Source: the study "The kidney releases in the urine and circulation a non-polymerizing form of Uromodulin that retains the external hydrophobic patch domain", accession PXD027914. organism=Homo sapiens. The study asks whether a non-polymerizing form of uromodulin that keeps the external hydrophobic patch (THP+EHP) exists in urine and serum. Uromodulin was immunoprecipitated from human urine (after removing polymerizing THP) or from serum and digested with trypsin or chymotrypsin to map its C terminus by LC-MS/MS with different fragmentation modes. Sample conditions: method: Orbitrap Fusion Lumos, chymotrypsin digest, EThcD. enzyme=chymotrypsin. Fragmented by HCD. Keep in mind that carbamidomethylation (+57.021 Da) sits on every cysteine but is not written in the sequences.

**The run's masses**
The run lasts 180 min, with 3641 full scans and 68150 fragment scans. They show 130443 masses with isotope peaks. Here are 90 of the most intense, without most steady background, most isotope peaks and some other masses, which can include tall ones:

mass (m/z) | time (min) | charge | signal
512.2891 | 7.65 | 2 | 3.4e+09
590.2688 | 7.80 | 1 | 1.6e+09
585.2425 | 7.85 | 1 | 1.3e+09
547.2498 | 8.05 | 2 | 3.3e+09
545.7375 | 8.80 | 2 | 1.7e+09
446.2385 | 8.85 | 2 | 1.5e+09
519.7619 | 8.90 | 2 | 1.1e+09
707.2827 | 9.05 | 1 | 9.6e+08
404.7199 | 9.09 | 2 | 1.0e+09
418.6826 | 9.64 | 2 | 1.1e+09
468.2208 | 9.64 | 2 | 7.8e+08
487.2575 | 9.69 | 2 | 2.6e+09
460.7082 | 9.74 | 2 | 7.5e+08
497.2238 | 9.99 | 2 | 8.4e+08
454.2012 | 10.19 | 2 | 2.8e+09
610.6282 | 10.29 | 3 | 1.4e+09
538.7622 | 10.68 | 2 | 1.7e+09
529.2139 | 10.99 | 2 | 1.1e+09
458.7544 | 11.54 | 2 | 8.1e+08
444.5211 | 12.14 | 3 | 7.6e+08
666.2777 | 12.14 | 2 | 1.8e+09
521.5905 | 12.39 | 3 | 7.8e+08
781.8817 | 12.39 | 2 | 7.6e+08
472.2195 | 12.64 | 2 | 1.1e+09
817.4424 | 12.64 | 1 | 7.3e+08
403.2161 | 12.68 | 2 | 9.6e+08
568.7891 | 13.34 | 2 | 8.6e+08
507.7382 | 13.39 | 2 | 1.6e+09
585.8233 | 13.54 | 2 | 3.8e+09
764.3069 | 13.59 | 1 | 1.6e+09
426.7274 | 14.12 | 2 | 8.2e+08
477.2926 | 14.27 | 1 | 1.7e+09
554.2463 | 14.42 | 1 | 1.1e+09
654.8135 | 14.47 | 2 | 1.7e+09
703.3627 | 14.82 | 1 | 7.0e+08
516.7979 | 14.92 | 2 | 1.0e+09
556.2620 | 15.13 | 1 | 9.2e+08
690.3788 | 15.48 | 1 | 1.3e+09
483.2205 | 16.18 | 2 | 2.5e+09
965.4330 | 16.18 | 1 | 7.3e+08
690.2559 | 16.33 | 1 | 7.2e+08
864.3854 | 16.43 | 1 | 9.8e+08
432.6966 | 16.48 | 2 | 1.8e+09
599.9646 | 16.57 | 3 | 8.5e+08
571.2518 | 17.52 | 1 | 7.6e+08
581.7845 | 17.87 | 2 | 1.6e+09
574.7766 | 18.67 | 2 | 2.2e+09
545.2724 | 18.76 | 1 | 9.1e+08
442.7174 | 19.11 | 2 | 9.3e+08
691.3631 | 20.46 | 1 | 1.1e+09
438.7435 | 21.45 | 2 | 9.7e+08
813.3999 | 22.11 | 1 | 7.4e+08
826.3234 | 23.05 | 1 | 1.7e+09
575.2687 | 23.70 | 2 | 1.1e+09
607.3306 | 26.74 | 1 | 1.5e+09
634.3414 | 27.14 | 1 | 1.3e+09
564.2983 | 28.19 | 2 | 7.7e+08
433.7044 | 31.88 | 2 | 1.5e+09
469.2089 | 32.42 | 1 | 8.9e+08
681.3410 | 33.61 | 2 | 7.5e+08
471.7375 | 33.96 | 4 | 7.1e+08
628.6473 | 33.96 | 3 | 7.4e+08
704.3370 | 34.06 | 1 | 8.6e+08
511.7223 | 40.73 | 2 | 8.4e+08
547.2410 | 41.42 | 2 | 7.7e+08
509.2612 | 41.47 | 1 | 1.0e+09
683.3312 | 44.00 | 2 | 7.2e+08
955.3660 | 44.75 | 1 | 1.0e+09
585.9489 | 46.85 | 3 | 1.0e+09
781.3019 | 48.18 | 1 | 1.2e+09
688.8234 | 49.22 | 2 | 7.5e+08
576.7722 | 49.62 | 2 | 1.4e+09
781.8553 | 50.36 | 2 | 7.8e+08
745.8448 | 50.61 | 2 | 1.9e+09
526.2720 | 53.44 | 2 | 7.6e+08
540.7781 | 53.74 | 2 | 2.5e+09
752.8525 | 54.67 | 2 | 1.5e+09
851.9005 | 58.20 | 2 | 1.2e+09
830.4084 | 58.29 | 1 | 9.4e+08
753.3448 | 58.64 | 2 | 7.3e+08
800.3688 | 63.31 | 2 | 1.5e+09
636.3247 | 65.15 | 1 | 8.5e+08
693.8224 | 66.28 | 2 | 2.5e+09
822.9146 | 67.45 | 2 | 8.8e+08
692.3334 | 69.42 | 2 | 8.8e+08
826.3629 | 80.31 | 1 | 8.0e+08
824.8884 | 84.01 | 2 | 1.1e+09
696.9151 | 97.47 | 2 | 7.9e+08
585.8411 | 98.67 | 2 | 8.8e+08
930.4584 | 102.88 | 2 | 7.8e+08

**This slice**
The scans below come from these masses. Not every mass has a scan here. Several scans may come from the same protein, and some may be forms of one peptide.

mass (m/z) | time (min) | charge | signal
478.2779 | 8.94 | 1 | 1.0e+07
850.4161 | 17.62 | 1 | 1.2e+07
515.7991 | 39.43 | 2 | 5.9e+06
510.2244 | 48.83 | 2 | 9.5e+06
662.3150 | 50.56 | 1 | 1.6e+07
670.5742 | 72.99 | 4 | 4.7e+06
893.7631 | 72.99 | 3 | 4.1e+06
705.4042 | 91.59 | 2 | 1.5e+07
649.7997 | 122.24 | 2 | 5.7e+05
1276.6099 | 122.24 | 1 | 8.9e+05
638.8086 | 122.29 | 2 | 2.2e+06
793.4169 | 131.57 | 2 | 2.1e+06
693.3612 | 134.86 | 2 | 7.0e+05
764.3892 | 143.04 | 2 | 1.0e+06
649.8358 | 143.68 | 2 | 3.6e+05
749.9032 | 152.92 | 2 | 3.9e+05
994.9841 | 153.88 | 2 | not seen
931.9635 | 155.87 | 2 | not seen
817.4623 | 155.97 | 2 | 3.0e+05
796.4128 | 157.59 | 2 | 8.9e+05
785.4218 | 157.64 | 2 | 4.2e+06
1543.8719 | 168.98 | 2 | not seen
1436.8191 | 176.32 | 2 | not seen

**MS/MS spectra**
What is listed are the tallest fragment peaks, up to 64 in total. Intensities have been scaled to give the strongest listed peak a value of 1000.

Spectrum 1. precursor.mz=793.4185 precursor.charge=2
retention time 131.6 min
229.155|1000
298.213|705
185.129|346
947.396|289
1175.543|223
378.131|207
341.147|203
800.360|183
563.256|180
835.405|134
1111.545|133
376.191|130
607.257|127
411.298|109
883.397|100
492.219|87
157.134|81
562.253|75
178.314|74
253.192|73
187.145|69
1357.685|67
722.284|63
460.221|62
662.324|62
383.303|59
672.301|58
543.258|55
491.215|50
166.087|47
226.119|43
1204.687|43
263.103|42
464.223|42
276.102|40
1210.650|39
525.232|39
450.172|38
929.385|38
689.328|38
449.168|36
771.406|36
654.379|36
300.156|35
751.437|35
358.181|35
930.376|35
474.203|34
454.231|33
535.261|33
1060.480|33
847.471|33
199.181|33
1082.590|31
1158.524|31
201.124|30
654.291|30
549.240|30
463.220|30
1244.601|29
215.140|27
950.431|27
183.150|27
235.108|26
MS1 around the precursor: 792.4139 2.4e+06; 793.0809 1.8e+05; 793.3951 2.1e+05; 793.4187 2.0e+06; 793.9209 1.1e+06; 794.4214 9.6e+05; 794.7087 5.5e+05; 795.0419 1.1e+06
Best candidate: AILLPQDPSFQM[+15.9949]PL - confident, 99%
From: Galectin-3-binding protein (LGALS3BP, Q08380)
Matched peaks:
- a2, 157.134
- b2, 185.129
- int(PQ), 226.119
- y2, 229.155
- int(SF), 235.108
- int(QM[+15.9949]), 276.102
- b3, 298.213
- int(PQD), 341.147
- y3-H2O, 358.181
- y3, 376.191
- a4, 383.303
- b4, 411.298
- int(LPQD), 454.231
- int(PSFQ), 460.221
- int(PQDPS), 525.232
- int(PSFQM[+15.9949]), 607.257
- int(PQDPSF), 672.301
- b7, 751.437
- y7-CH4SO, 771.406
- y7, 835.405
- y8, 950.431
- y9-H2O, 1060.480
- b10, 1082.590
- y10-CH4SO, 1111.545
- y10-NH3, 1158.524
- y10, 1175.543
- b11, 1210.650
- b12, 1357.685

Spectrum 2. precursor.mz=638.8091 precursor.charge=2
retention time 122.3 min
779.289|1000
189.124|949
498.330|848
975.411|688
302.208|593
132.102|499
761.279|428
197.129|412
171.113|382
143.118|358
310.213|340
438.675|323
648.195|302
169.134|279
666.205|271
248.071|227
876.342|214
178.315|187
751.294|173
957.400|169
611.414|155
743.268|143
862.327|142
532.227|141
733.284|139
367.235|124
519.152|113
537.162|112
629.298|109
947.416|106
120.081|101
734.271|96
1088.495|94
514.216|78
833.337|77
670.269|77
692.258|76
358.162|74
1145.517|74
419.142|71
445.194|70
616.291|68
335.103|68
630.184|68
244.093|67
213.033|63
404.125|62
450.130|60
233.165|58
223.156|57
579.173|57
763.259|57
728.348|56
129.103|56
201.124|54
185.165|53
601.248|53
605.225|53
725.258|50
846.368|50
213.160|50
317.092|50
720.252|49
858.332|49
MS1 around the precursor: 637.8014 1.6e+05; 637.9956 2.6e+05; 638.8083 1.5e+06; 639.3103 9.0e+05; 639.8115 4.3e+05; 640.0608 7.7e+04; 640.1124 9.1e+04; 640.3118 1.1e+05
Best candidate: SCSSDELPVLGL - confident, 99%
From: Galectin-3-binding protein (LGALS3BP, Q08380)
Matched peaks:
- y1, 132.102
- int(PV-CO), 169.134
- y2-H2O, 171.113
- int(VL-CO), 185.165
- y2, 189.124
- int(PV), 197.129
- int(VL), 213.160
- b2, 248.071
- y3, 302.208
- int(LPV), 310.213
- b3-H2O, 317.092
- b3, 335.103
- int(DEL), 358.162
- int(PVLG), 367.235
- b4-H2O, 404.125
- int(SSDE), 419.142
- int(SDEL), 445.194
- int(CSSD), 450.130
- y5, 498.330
- b5-H2O, 519.152
- b5, 537.162
- y6, 611.414
- b6-H2O, 648.195
- b6, 666.205
- a7, 751.294
- b7-H2O, 761.279
- b7, 779.289
- b8-H2O, 858.332
- b8, 876.342
- a9, 947.416
- b9-H2O, 957.400
- b9, 975.411
- b10, 1088.495
- b11, 1145.517

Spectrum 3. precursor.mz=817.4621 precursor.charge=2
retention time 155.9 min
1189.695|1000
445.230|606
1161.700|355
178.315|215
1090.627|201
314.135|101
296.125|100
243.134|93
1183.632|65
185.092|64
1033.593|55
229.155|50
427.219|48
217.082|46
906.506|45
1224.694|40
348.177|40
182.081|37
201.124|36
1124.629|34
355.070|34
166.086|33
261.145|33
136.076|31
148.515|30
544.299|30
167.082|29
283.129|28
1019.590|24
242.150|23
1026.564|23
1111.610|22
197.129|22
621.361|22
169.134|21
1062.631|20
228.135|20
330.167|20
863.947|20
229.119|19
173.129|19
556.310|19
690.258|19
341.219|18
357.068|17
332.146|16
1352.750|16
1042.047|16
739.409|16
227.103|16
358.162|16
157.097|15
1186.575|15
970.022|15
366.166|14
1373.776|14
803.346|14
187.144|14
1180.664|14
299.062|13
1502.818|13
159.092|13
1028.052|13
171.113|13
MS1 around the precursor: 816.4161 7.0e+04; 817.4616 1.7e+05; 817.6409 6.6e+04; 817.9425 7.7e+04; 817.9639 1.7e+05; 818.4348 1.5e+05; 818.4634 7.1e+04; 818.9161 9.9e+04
Best candidate: [-17.0265]-QLLLPRSDLAVPSEL - confident, 99%
From: Galectin-3-binding protein (LGALS3BP, Q08380)
Matched peaks:
- int(PS-CO), 157.097
- int(PS-H2O), 167.082
- int(AV), 171.113
- int(PS), 185.092
- a2, 197.129
- int(DL-CO), 201.124
- int(SE), 217.082
- int(DL), 229.119
- y2-H2O, 243.134
- y2, 261.145
- int(PSE-H2O), 296.125
- int(PSE), 314.135
- y3-H2O, 330.167
- y3, 348.177
- y4-H2O, 427.219
- y4, 445.230
- y5, 544.299
- b8, 906.506
- b9, 1019.590
- a10, 1062.631
- b10, 1090.627
- a11, 1161.700
- y11, 1183.632
- b11, 1189.695
- b13, 1373.776
- b14, 1502.818

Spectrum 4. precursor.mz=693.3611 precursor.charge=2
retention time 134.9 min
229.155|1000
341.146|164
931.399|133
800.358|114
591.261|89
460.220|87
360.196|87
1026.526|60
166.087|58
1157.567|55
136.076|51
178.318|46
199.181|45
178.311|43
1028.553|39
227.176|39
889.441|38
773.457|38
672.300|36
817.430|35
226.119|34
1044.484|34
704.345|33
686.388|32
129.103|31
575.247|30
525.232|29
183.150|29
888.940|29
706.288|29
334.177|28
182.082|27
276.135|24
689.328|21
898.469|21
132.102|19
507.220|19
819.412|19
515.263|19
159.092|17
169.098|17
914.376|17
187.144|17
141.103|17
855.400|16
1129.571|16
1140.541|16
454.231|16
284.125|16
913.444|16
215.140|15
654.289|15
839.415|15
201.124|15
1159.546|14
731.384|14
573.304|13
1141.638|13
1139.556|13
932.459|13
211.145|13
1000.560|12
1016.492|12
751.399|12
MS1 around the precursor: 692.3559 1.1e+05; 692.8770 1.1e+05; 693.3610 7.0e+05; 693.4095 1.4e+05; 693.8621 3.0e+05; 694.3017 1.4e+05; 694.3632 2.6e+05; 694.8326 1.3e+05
Best candidate: LLPQDPSFQMPL - confident, 99%
From: Galectin-3-binding protein (LGALS3BP, Q08380)
Matched peaks:
- y1, 132.102
- a2, 199.181
- y2-H2O, 211.145
- int(PQ), 226.119
- b2, 227.176
- y2, 229.155
- int(FQ), 276.135
- int(PQD), 341.146
- y3, 360.196
- int(LPQD), 454.231
- int(PSFQ), 460.220
- int(PQDPS), 525.232
- int(PSFQM), 591.261
- int(PQDPSF), 672.300
- y6-H2O, 704.345
- b7, 751.399
- y7, 819.412
- b8, 898.469
- b9, 1026.526
- y9-H2O, 1044.484
- a10, 1129.571
- b10-H2O, 1139.556
- b10-NH3, 1140.541
- b10, 1157.567
- y10, 1159.546

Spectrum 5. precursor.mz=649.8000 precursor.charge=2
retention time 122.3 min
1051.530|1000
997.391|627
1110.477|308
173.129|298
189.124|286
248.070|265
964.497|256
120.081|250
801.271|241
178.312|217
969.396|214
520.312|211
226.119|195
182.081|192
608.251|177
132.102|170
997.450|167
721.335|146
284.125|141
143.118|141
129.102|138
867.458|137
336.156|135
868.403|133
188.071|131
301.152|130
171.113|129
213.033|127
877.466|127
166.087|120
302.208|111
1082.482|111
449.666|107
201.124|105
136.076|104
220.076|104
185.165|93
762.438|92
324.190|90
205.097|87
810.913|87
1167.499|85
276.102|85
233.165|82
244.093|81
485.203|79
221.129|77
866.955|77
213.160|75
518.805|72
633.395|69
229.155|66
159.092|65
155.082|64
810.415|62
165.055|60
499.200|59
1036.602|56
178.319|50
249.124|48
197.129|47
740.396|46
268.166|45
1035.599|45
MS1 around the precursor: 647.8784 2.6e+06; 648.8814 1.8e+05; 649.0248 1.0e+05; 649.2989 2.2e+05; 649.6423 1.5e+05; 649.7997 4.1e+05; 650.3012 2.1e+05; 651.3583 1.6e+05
Compared with scan 2, this peptide measures about 21.98 Da heavier. The peaks in common include that scan's b2, y1, y2 and y3. Shifted by that mass: that scan's b7 to 801.271, b9 to 997.391, b10 to 1110.477, b11 to 1167.499.
Best candidate: SCSSDELPVLGL, carrying a sodium ion in place of a proton (+21.982 Da) at an undetermined site - probable, 90%
From: Galectin-3-binding protein (LGALS3BP, Q08380)
Matched peaks:
- y1, 132.102
- y2-H2O, 171.113
- y2, 189.124
- a2, 220.076
- b2, 248.070
- y3, 302.208
- y7, 762.438
- b7, 801.271
- y8, 877.466
- y9, 964.497
- a9, 969.396
- b9, 997.391
- y10, 1051.530
- a10, 1082.482
- b10, 1110.477
- b11, 1167.499

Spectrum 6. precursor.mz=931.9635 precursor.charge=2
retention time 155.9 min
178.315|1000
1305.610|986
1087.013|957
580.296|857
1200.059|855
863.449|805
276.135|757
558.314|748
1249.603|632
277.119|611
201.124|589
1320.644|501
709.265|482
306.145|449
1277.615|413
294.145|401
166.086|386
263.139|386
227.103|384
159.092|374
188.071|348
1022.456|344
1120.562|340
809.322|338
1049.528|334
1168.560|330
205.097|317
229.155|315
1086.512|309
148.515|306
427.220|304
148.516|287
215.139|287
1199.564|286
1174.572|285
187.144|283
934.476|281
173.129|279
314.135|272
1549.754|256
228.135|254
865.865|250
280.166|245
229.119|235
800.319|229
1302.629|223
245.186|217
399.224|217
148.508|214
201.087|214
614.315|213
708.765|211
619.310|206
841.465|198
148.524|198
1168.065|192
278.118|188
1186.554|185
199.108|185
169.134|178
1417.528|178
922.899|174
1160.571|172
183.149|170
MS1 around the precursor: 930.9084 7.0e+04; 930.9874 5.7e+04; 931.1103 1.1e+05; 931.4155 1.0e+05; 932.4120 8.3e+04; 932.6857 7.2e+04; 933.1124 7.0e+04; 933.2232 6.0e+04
Best candidate: none found

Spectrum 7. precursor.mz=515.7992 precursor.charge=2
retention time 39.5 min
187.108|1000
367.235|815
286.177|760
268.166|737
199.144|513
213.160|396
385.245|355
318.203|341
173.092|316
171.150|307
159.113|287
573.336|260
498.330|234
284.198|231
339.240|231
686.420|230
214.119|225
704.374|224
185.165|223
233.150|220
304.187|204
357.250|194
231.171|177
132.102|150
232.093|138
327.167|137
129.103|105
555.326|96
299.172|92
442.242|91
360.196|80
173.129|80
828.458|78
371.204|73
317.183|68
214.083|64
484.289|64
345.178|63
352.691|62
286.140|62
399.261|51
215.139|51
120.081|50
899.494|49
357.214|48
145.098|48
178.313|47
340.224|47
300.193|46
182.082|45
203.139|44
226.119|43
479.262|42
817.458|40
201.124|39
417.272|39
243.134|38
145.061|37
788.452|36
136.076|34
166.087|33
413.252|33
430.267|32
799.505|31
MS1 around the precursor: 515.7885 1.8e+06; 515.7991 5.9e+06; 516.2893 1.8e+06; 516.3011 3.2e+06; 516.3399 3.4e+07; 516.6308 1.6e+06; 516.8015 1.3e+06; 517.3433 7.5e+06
Best candidate: SGSLIGNKAAL - possible, 40%; SGSILGNKAAL - possible, 40%; GSSILDRAVI - unlikely, 10%
Matched peaks (first sequence):
- y1, 132.102
- b2, 145.061
- y2, 203.139
- b3-H2O, 214.083
- b3, 232.093
- a4, 317.183
- b4-H2O, 327.167
- b4, 345.178
- y4-NH3, 385.245
- y6, 573.336
- y7, 686.420
- y8, 799.505
- b9, 828.458
- b10, 899.494

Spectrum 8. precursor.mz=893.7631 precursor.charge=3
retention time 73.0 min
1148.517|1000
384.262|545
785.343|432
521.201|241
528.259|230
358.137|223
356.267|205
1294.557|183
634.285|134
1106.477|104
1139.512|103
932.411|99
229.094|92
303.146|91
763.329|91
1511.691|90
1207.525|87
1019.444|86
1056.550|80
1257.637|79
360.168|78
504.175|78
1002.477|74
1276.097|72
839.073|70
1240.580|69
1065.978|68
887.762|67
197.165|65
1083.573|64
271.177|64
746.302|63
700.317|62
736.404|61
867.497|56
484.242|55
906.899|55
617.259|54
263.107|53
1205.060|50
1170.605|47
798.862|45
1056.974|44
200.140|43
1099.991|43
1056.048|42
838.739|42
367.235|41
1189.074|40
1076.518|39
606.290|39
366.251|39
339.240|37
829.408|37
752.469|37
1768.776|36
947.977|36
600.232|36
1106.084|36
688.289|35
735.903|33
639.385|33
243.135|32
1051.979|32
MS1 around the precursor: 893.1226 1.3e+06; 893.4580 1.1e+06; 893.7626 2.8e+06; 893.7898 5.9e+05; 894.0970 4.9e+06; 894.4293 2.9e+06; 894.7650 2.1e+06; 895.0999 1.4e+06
Best candidate: KAAIPSALDTN[+0.9840]SSKSTSSFPCPAGHF - confident, 98%
From: Galectin-3-binding protein (LGALS3BP, Q08380)
Matched peaks:
- b2, 200.140
- b3, 271.177
- y2, 303.146
- a4, 356.267
- y3, 360.168
- b4-H2O, 366.251
- b4-NH3, 367.235
- b4, 384.262
- int(PSALD), 484.242
- y5, 528.259
- b7, 639.385
- y6, 688.289
- b8, 752.469
- y7, 785.343
- y15 2+, 798.862
- b9, 867.497
- precursor-H2O 3+, 887.762
- y17 2+, 906.899
- y8, 932.411
- b19 2+, 947.977
- y9, 1019.444
- b21 2+, 1076.518
- b11, 1083.573
- y21 2+, 1099.991
- y10, 1106.477
- y22-H2O 2+, 1139.512
- y22 2+, 1148.517
- b12, 1170.605
- b24 2+, 1189.074
- y23 2+, 1205.060
- y11, 1207.525
- y24 2+, 1240.580
- b13, 1257.637
- y25 2+, 1276.097
- y12, 1294.557

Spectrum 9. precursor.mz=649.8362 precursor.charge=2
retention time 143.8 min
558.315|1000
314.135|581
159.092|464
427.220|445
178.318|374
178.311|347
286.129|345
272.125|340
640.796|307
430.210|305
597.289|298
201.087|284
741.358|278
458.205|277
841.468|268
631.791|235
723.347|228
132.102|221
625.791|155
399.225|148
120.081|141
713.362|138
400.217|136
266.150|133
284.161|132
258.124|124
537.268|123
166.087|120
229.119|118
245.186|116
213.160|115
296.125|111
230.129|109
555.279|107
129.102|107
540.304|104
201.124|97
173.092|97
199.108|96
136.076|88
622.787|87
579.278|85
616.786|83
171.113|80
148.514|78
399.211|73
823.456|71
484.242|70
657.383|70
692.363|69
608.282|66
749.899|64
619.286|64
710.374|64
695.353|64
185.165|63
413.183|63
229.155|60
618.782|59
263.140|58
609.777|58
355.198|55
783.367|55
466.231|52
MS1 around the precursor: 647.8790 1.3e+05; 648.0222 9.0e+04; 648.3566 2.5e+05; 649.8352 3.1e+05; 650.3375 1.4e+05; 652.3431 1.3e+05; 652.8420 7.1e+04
Best candidate: AEAWPSVPTDLL - confident, 99%
From: Galectin-3-binding protein (LGALS3BP, Q08380)
Matched peaks:
- y1, 132.102
- immonium W, 159.092
- a2, 173.092
- b2, 201.087
- y2, 245.186
- int(PSV-H2O), 266.150
- b3, 272.125
- int(PSV), 284.161
- int(PTD-H2O), 296.125
- int(PTD), 314.135
- int(PTDL), 427.220
- a4, 430.210
- b4, 458.205
- y5-H2O, 540.304
- y5, 558.315
- int(PSVPTD), 597.289
- y6, 657.383
- a7, 713.362
- b7-H2O, 723.347
- b7, 741.358
- y8-H2O, 823.456
- y8, 841.468

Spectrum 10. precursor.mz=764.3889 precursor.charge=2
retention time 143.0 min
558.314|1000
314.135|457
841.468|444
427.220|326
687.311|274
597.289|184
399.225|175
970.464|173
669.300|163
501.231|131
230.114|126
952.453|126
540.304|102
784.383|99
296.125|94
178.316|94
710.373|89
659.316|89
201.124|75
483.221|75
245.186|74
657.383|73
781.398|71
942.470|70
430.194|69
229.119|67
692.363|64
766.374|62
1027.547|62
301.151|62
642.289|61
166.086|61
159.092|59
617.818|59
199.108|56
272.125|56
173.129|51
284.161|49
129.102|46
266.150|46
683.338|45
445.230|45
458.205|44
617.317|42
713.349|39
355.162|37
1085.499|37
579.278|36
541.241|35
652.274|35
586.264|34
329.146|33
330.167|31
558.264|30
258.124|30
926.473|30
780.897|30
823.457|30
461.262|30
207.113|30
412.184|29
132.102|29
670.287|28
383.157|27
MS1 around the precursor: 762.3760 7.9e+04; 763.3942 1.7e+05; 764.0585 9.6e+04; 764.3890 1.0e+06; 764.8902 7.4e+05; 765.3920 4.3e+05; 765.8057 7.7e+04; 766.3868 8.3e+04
Relative to scan 9, the neutral mass is about 229.11 Da heavier. Recurring here: scan 9's y1, y2, y5, y6 and y8. Moved by the same mass: scan 9's b2 to 430.194 (b4 here), b3 to 501.231 (b5 here), b4 to 687.311 (b6 here), b7 to 970.464 (b9 here).
Best candidate: TQAEAWPSVPTDLL - confident, 99%
From: Galectin-3-binding protein (LGALS3BP, Q08380)
Matched peaks:
- y1, 132.102
- immonium W, 159.092
- int(PT), 199.108
- int(DL-CO), 201.124
- int(DL), 229.119
- b2, 230.114
- y2, 245.186
- int(AW), 258.124
- int(PSV-H2O), 266.150
- int(AEA), 272.125
- int(PSV), 284.161
- int(PTD-H2O), 296.125
- b3, 301.151
- int(PTD), 314.135
- int(QAE), 329.146
- int(TDL), 330.167
- b4-H2O, 412.184
- int(PTDL), 427.220
- b4, 430.194
- int(AEAW), 458.205
- y4, 461.262
- b5-H2O, 483.221
- b5, 501.231
- y5-H2O, 540.304
- y5, 558.314
- int(PSVPTD), 597.289
- y6, 657.383
- a6, 659.316
- b6-H2O, 669.300
- b6-NH3, 670.287
- b6, 687.311
- y8-H2O, 823.457
- y8, 841.468
- a9, 942.470
- b9-H2O, 952.453
- b9, 970.464
- y9, 1027.547

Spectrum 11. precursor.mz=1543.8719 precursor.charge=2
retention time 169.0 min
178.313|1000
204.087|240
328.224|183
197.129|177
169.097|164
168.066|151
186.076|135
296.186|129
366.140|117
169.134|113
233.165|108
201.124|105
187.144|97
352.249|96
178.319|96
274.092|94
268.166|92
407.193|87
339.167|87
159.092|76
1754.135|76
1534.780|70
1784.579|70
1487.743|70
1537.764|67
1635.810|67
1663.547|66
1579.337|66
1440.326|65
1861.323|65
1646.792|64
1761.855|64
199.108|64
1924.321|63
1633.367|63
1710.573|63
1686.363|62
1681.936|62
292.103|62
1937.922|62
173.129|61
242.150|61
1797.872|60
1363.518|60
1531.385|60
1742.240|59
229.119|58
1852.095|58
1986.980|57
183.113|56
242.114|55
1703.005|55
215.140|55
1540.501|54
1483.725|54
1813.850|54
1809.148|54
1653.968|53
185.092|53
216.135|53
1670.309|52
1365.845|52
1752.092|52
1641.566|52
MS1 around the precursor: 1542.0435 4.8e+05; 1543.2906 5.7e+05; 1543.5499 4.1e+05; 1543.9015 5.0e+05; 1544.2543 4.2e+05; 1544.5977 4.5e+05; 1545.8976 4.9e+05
Best candidate: unidentified

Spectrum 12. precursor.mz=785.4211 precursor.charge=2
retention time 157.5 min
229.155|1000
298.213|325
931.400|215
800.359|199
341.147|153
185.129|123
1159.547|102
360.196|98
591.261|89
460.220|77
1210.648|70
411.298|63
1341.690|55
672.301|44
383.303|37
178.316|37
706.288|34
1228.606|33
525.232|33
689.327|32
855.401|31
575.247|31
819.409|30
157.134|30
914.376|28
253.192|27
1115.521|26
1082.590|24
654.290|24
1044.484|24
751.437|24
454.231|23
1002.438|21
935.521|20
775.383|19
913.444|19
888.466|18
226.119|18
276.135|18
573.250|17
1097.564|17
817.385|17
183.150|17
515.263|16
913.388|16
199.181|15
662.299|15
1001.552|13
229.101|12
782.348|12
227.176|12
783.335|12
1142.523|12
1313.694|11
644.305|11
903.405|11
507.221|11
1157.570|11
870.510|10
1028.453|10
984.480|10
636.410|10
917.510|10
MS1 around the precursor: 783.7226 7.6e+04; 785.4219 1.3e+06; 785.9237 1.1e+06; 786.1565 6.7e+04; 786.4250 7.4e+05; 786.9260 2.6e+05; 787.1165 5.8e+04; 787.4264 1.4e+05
Compared with scan 1, the neutral mass is about 15.99 Da lighter. The peaks in common include scan 1's b2, b3, b4, b7, b10, b11 and y2. Shifted by that mass: scan 1's b12 to 1341.690, y3 to 360.196, y7 to 819.409, y10 to 1159.547.
Best candidate: AILLPQDPSFQMPL - confident, 99%
From: Galectin-3-binding protein (LGALS3BP, Q08380)
Matched peaks:
- a2, 157.134
- b2, 185.129
- int(IL-CO), 199.181
- int(PQ), 226.119
- int(IL), 227.176
- int(MP), 229.101
- y2, 229.155
- int(FQ), 276.135
- b3, 298.213
- int(PQD), 341.147
- y3, 360.196
- a4, 383.303
- b4, 411.298
- int(LPQD), 454.231
- int(PSFQ), 460.220
- int(PQDPS), 525.232
- int(PSFQM), 591.261
- b6, 636.410
- int(PQDPSF), 672.301
- b7, 751.437
- y7, 819.409
- b9-H2O, 917.510
- b9, 935.521
- y9-H2O, 1044.484
- b10, 1082.590
- y10-NH3, 1142.523
- y10, 1159.547
- b11, 1210.648
- a12, 1313.694
- b12, 1341.690

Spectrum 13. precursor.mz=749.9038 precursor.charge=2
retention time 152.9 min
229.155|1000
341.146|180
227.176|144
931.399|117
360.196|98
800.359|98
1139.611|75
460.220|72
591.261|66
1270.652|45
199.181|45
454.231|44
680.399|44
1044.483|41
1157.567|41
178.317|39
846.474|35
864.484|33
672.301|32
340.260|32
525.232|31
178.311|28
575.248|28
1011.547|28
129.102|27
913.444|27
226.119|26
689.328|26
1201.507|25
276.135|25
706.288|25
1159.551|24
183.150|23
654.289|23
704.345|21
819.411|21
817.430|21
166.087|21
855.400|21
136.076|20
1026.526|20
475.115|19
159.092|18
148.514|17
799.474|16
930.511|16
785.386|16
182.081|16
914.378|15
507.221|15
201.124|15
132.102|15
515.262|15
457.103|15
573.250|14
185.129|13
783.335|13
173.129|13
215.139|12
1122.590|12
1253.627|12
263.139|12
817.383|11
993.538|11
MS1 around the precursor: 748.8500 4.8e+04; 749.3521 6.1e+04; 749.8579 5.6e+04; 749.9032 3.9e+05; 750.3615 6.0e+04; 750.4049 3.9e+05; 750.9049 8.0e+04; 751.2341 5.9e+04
Relative to scan 12, the neutral mass is about 71.03 Da lighter. The peaks in common include that scan's y2, y3, y7 and y10. Shifted by that mass: that scan's b3 to 227.176 (b2 here), b4 to 340.260 (b3 here), b7 to 680.399 (b6 here), b9 to 864.484 (b8 here), b10 to 1011.547 (b9 here).
Best candidate: ILLPQDPSFQMPL - confident, 99%
From: Galectin-3-binding protein (LGALS3BP, Q08380)
Matched peaks:
- y1, 132.102
- a2, 199.181
- int(PQ), 226.119
- b2, 227.176
- y2, 229.155
- int(FQ), 276.135
- b3, 340.260
- int(PQD), 341.146
- y3, 360.196
- int(LPQD), 454.231
- int(PSFQ), 460.220
- int(PQDPS), 525.232
- int(PSFQM), 591.261
- int(PQDPSF), 672.301
- b6, 680.399
- y6-H2O, 704.345
- y7, 819.411
- b8-H2O, 846.474
- b8, 864.484
- b9-H2O, 993.538
- b9, 1011.547
- y9-H2O, 1044.483
- b10-NH3, 1122.590
- b10, 1139.611
- y10, 1159.551
- b11-NH3, 1253.627
- b11, 1270.652

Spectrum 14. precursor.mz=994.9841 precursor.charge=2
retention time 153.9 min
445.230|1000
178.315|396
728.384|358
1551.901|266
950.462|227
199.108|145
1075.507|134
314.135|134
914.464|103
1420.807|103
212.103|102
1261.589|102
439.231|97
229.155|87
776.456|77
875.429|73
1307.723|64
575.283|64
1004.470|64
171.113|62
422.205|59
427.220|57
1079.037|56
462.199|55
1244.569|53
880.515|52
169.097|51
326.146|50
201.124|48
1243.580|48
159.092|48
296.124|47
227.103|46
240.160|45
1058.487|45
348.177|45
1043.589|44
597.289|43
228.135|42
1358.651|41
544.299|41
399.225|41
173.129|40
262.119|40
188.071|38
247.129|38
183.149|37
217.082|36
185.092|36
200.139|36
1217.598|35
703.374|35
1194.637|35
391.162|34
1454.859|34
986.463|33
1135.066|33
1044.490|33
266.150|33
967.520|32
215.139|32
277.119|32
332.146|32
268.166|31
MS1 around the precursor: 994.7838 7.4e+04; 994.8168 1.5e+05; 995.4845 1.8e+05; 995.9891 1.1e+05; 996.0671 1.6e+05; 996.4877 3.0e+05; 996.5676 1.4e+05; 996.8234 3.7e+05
Best candidate: NFEALTQAEAWPSVPTDL - confident, 99%
From: Galectin-3-binding protein (LGALS3BP, Q08380)
Matched peaks:
- immonium W, 159.092
- int(PT-CO), 171.113
- int(PS), 185.092
- int(PT), 199.108
- int(LT), 215.139
- int(TD), 217.082
- y2, 247.129
- b2, 262.119
- int(FE), 277.119
- int(PTD-H2O), 296.124
- int(PTD), 314.135
- y3, 348.177
- b3, 391.162
- y4-H2O, 427.220
- y4, 445.230
- b4, 462.199
- y5, 544.299
- b5, 575.283
- int(PSVPTD), 597.289
- y7, 728.384
- b8, 875.429
- y8, 914.464
- b9, 1004.470
- b10-NH3, 1058.487
- b10, 1075.507
- b11-H2O, 1243.580
- b11-NH3, 1244.569
- b11, 1261.589
- b12, 1358.651

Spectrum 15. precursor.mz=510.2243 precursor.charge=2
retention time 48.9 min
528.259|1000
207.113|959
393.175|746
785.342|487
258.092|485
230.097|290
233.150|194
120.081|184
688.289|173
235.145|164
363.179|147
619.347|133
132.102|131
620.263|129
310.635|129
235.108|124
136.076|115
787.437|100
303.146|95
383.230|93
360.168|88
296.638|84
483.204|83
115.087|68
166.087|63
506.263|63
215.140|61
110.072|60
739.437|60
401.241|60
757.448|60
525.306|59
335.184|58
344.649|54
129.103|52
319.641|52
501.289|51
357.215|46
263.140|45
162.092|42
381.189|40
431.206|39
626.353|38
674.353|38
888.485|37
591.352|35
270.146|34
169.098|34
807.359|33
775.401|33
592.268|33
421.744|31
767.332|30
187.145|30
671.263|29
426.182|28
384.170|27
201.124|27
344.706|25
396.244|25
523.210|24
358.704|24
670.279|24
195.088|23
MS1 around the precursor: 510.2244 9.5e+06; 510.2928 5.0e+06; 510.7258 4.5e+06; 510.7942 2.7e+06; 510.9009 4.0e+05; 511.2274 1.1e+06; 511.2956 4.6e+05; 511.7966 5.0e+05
Relative to scan 8, the neutral mass is about 1659.83 Da lighter. Shared peaks include scan 8's y2, y3, y5, y6 and y7.
Best candidate: SFPCPAGHF - confident, 99%
From: Galectin-3-binding protein (LGALS3BP, Q08380)
Matched peaks:
- immonium H, 110.072
- immonium F, 120.081
- y1, 166.087
- int(PA), 169.098
- int(GH), 195.088
- a2, 207.113
- int(PC-CO), 230.097
- b2, 235.108
- int(PC), 258.092
- y2, 303.146
- y6 2+, 344.649
- y3, 360.168
- int(PAGH), 363.179
- y7 2+, 393.175
- int(PCPA), 426.182
- y4, 431.206
- int(PCPAG), 483.204
- y5, 528.259
- int(PCPAGH), 620.263
- y6, 688.289
- y7, 785.342

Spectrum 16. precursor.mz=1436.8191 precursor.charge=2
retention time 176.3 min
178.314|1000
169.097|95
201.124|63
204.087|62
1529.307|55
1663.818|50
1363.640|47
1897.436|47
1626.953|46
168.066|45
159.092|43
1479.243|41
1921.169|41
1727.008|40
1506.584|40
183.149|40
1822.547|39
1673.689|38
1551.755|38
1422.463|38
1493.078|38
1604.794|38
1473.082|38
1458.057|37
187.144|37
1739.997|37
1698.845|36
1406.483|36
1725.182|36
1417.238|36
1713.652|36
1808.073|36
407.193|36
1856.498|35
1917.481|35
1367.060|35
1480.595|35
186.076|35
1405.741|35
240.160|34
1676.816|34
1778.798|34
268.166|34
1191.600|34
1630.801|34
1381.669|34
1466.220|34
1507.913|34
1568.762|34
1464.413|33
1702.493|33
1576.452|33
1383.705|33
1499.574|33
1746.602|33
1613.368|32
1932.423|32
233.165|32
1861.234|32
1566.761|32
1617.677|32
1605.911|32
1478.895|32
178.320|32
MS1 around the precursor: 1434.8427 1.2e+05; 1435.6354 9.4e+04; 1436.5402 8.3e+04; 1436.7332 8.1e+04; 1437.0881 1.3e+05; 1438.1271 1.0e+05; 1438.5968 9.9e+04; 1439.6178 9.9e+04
Best candidate: no peptide assigned

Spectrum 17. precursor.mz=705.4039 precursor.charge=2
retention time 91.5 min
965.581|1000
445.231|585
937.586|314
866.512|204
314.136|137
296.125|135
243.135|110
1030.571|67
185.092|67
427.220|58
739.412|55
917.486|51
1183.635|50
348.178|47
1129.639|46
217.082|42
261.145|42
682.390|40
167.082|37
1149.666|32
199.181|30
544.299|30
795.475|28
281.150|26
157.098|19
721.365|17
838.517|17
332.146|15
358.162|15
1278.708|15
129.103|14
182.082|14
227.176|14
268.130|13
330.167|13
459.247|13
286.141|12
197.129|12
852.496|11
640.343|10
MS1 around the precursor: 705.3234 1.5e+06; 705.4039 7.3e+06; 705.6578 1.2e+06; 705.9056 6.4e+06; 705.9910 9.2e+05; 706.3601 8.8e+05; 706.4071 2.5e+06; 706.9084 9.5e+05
Relative to scan 3, this peptide measures about 224.12 Da lighter. The peaks in common include that scan's y2, y3, y4, y5 and y11. Moved by the same mass: scan 3's b8 to 682.390 (b6 here), b9 to 795.475 (b7 here), b10 to 866.512 (b8 here), b11 to 965.581 (b9 here), b13 to 1149.666 (b11 here).
Best candidate: LLPRSDLAVPSEL - confident, 99%
From: Galectin-3-binding protein (LGALS3BP, Q08380)
Matched peaks:
- int(PS-CO), 157.098
- int(PS-H2O), 167.082
- int(PS), 185.092
- int(VP), 197.129
- a2, 199.181
- int(SE), 217.082
- b2, 227.176
- y2-H2O, 243.135
- y2, 261.145
- int(PSE-H2O), 296.125
- int(PSE), 314.136
- y3-H2O, 330.167
- y3, 348.178
- y4-H2O, 427.220
- y4, 445.231
- y5, 544.299
- int(PRSDLA), 640.343
- b6, 682.390
- b7, 795.475
- a8, 838.517
- b8, 866.512
- a9, 937.586
- b9, 965.581
- b11, 1149.666
- y11, 1183.635
- b12, 1278.708

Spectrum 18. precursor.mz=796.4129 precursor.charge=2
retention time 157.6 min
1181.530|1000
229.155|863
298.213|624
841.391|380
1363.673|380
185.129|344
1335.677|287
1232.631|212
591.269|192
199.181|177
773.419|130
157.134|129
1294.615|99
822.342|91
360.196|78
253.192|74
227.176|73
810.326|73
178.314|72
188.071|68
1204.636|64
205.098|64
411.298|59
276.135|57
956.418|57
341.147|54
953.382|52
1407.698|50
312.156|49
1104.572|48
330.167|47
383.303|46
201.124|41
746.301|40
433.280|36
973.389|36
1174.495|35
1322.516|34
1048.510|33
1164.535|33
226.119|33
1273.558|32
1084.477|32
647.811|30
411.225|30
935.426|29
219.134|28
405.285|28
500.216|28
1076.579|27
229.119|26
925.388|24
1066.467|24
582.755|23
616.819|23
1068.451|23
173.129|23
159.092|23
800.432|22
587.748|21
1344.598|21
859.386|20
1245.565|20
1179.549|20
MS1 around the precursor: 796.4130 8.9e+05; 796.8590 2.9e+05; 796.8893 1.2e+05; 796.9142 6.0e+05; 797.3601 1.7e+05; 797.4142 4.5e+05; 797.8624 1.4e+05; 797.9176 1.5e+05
Against scan 12, the neutral mass is about 21.98 Da heavier. Shared peaks include that scan's b2, b3, b4, y2 and y3. Shifted by that mass: that scan's b7 to 773.419, b10 to 1104.572, b11 to 1232.631, b12 to 1363.673, y10 to 1181.530.
Best candidate: AILLPQDPSFQMPL + a sodium ion in place of a proton (+21.982 Da) (site open) - probable, 90%
From: Galectin-3-binding protein (LGALS3BP, Q08380)
Matched peaks:
- a2, 157.134
- b2, 185.129
- int(IL-CO), 199.181
- int(PQ), 226.119
- int(IL), 227.176
- y2, 229.155
- int(FQ), 276.135
- b3, 298.213
- y3, 360.196
- a4, 383.303
- b4, 411.298
- b7, 773.419
- y8, 956.418
- y9-H2O, 1066.467
- a10, 1076.579
- y9, 1084.477
- b10, 1104.572
- y10, 1181.530
- a11, 1204.636
- b11, 1232.631
- y11, 1294.615
- a12, 1335.677
- b12, 1363.673
- y12, 1407.698

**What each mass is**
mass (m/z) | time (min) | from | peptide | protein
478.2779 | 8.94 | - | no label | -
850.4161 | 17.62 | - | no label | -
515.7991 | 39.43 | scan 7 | SGSLIGNKAAL (only a guess) | -
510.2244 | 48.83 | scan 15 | SFPCPAGHF | LGALS3BP
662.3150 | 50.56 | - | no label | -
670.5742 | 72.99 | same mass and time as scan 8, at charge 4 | KAAIPSALDTN[+0.9840]SSKSTSSFPCPAGHF | LGALS3BP
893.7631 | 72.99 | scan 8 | KAAIPSALDTN[+0.9840]SSKSTSSFPCPAGHF | LGALS3BP
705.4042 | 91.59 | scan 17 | LLPRSDLAVPSEL | LGALS3BP
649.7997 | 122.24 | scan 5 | SCSSDELPVLGL, carrying a sodium ion in place of a proton (+21.982 Da) at an undetermined site | LGALS3BP
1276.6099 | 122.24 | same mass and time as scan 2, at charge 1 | SCSSDELPVLGL | LGALS3BP
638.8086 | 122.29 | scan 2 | SCSSDELPVLGL | LGALS3BP
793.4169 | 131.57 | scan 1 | AILLPQDPSFQM[+15.9949]PL | LGALS3BP
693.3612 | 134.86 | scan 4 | LLPQDPSFQMPL | LGALS3BP
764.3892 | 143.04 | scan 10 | TQAEAWPSVPTDLL | LGALS3BP
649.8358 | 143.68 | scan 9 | AEAWPSVPTDLL | LGALS3BP
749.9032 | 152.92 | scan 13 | ILLPQDPSFQMPL | LGALS3BP
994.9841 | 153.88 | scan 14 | NFEALTQAEAWPSVPTDL | LGALS3BP
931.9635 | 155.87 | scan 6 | no label | -
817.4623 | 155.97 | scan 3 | [-17.0265]-QLLLPRSDLAVPSEL | LGALS3BP
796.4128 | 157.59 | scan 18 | AILLPQDPSFQMPL plus a sodium ion in place of a proton (+21.982 Da), site not determined | LGALS3BP
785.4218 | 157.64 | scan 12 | AILLPQDPSFQMPL | LGALS3BP
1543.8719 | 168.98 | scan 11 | no label | -
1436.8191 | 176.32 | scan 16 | no label | -

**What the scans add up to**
- Scans 1, 2, 3, 4, 5, 8, 9, 10, 12, 13, 14, 15, 17 and 18: 11 peptides of Galectin-3-binding protein (LGALS3BP, Q08380). These scans cover residues 248-261, 286-319, 495-506 and 541-566 of its 585 residues.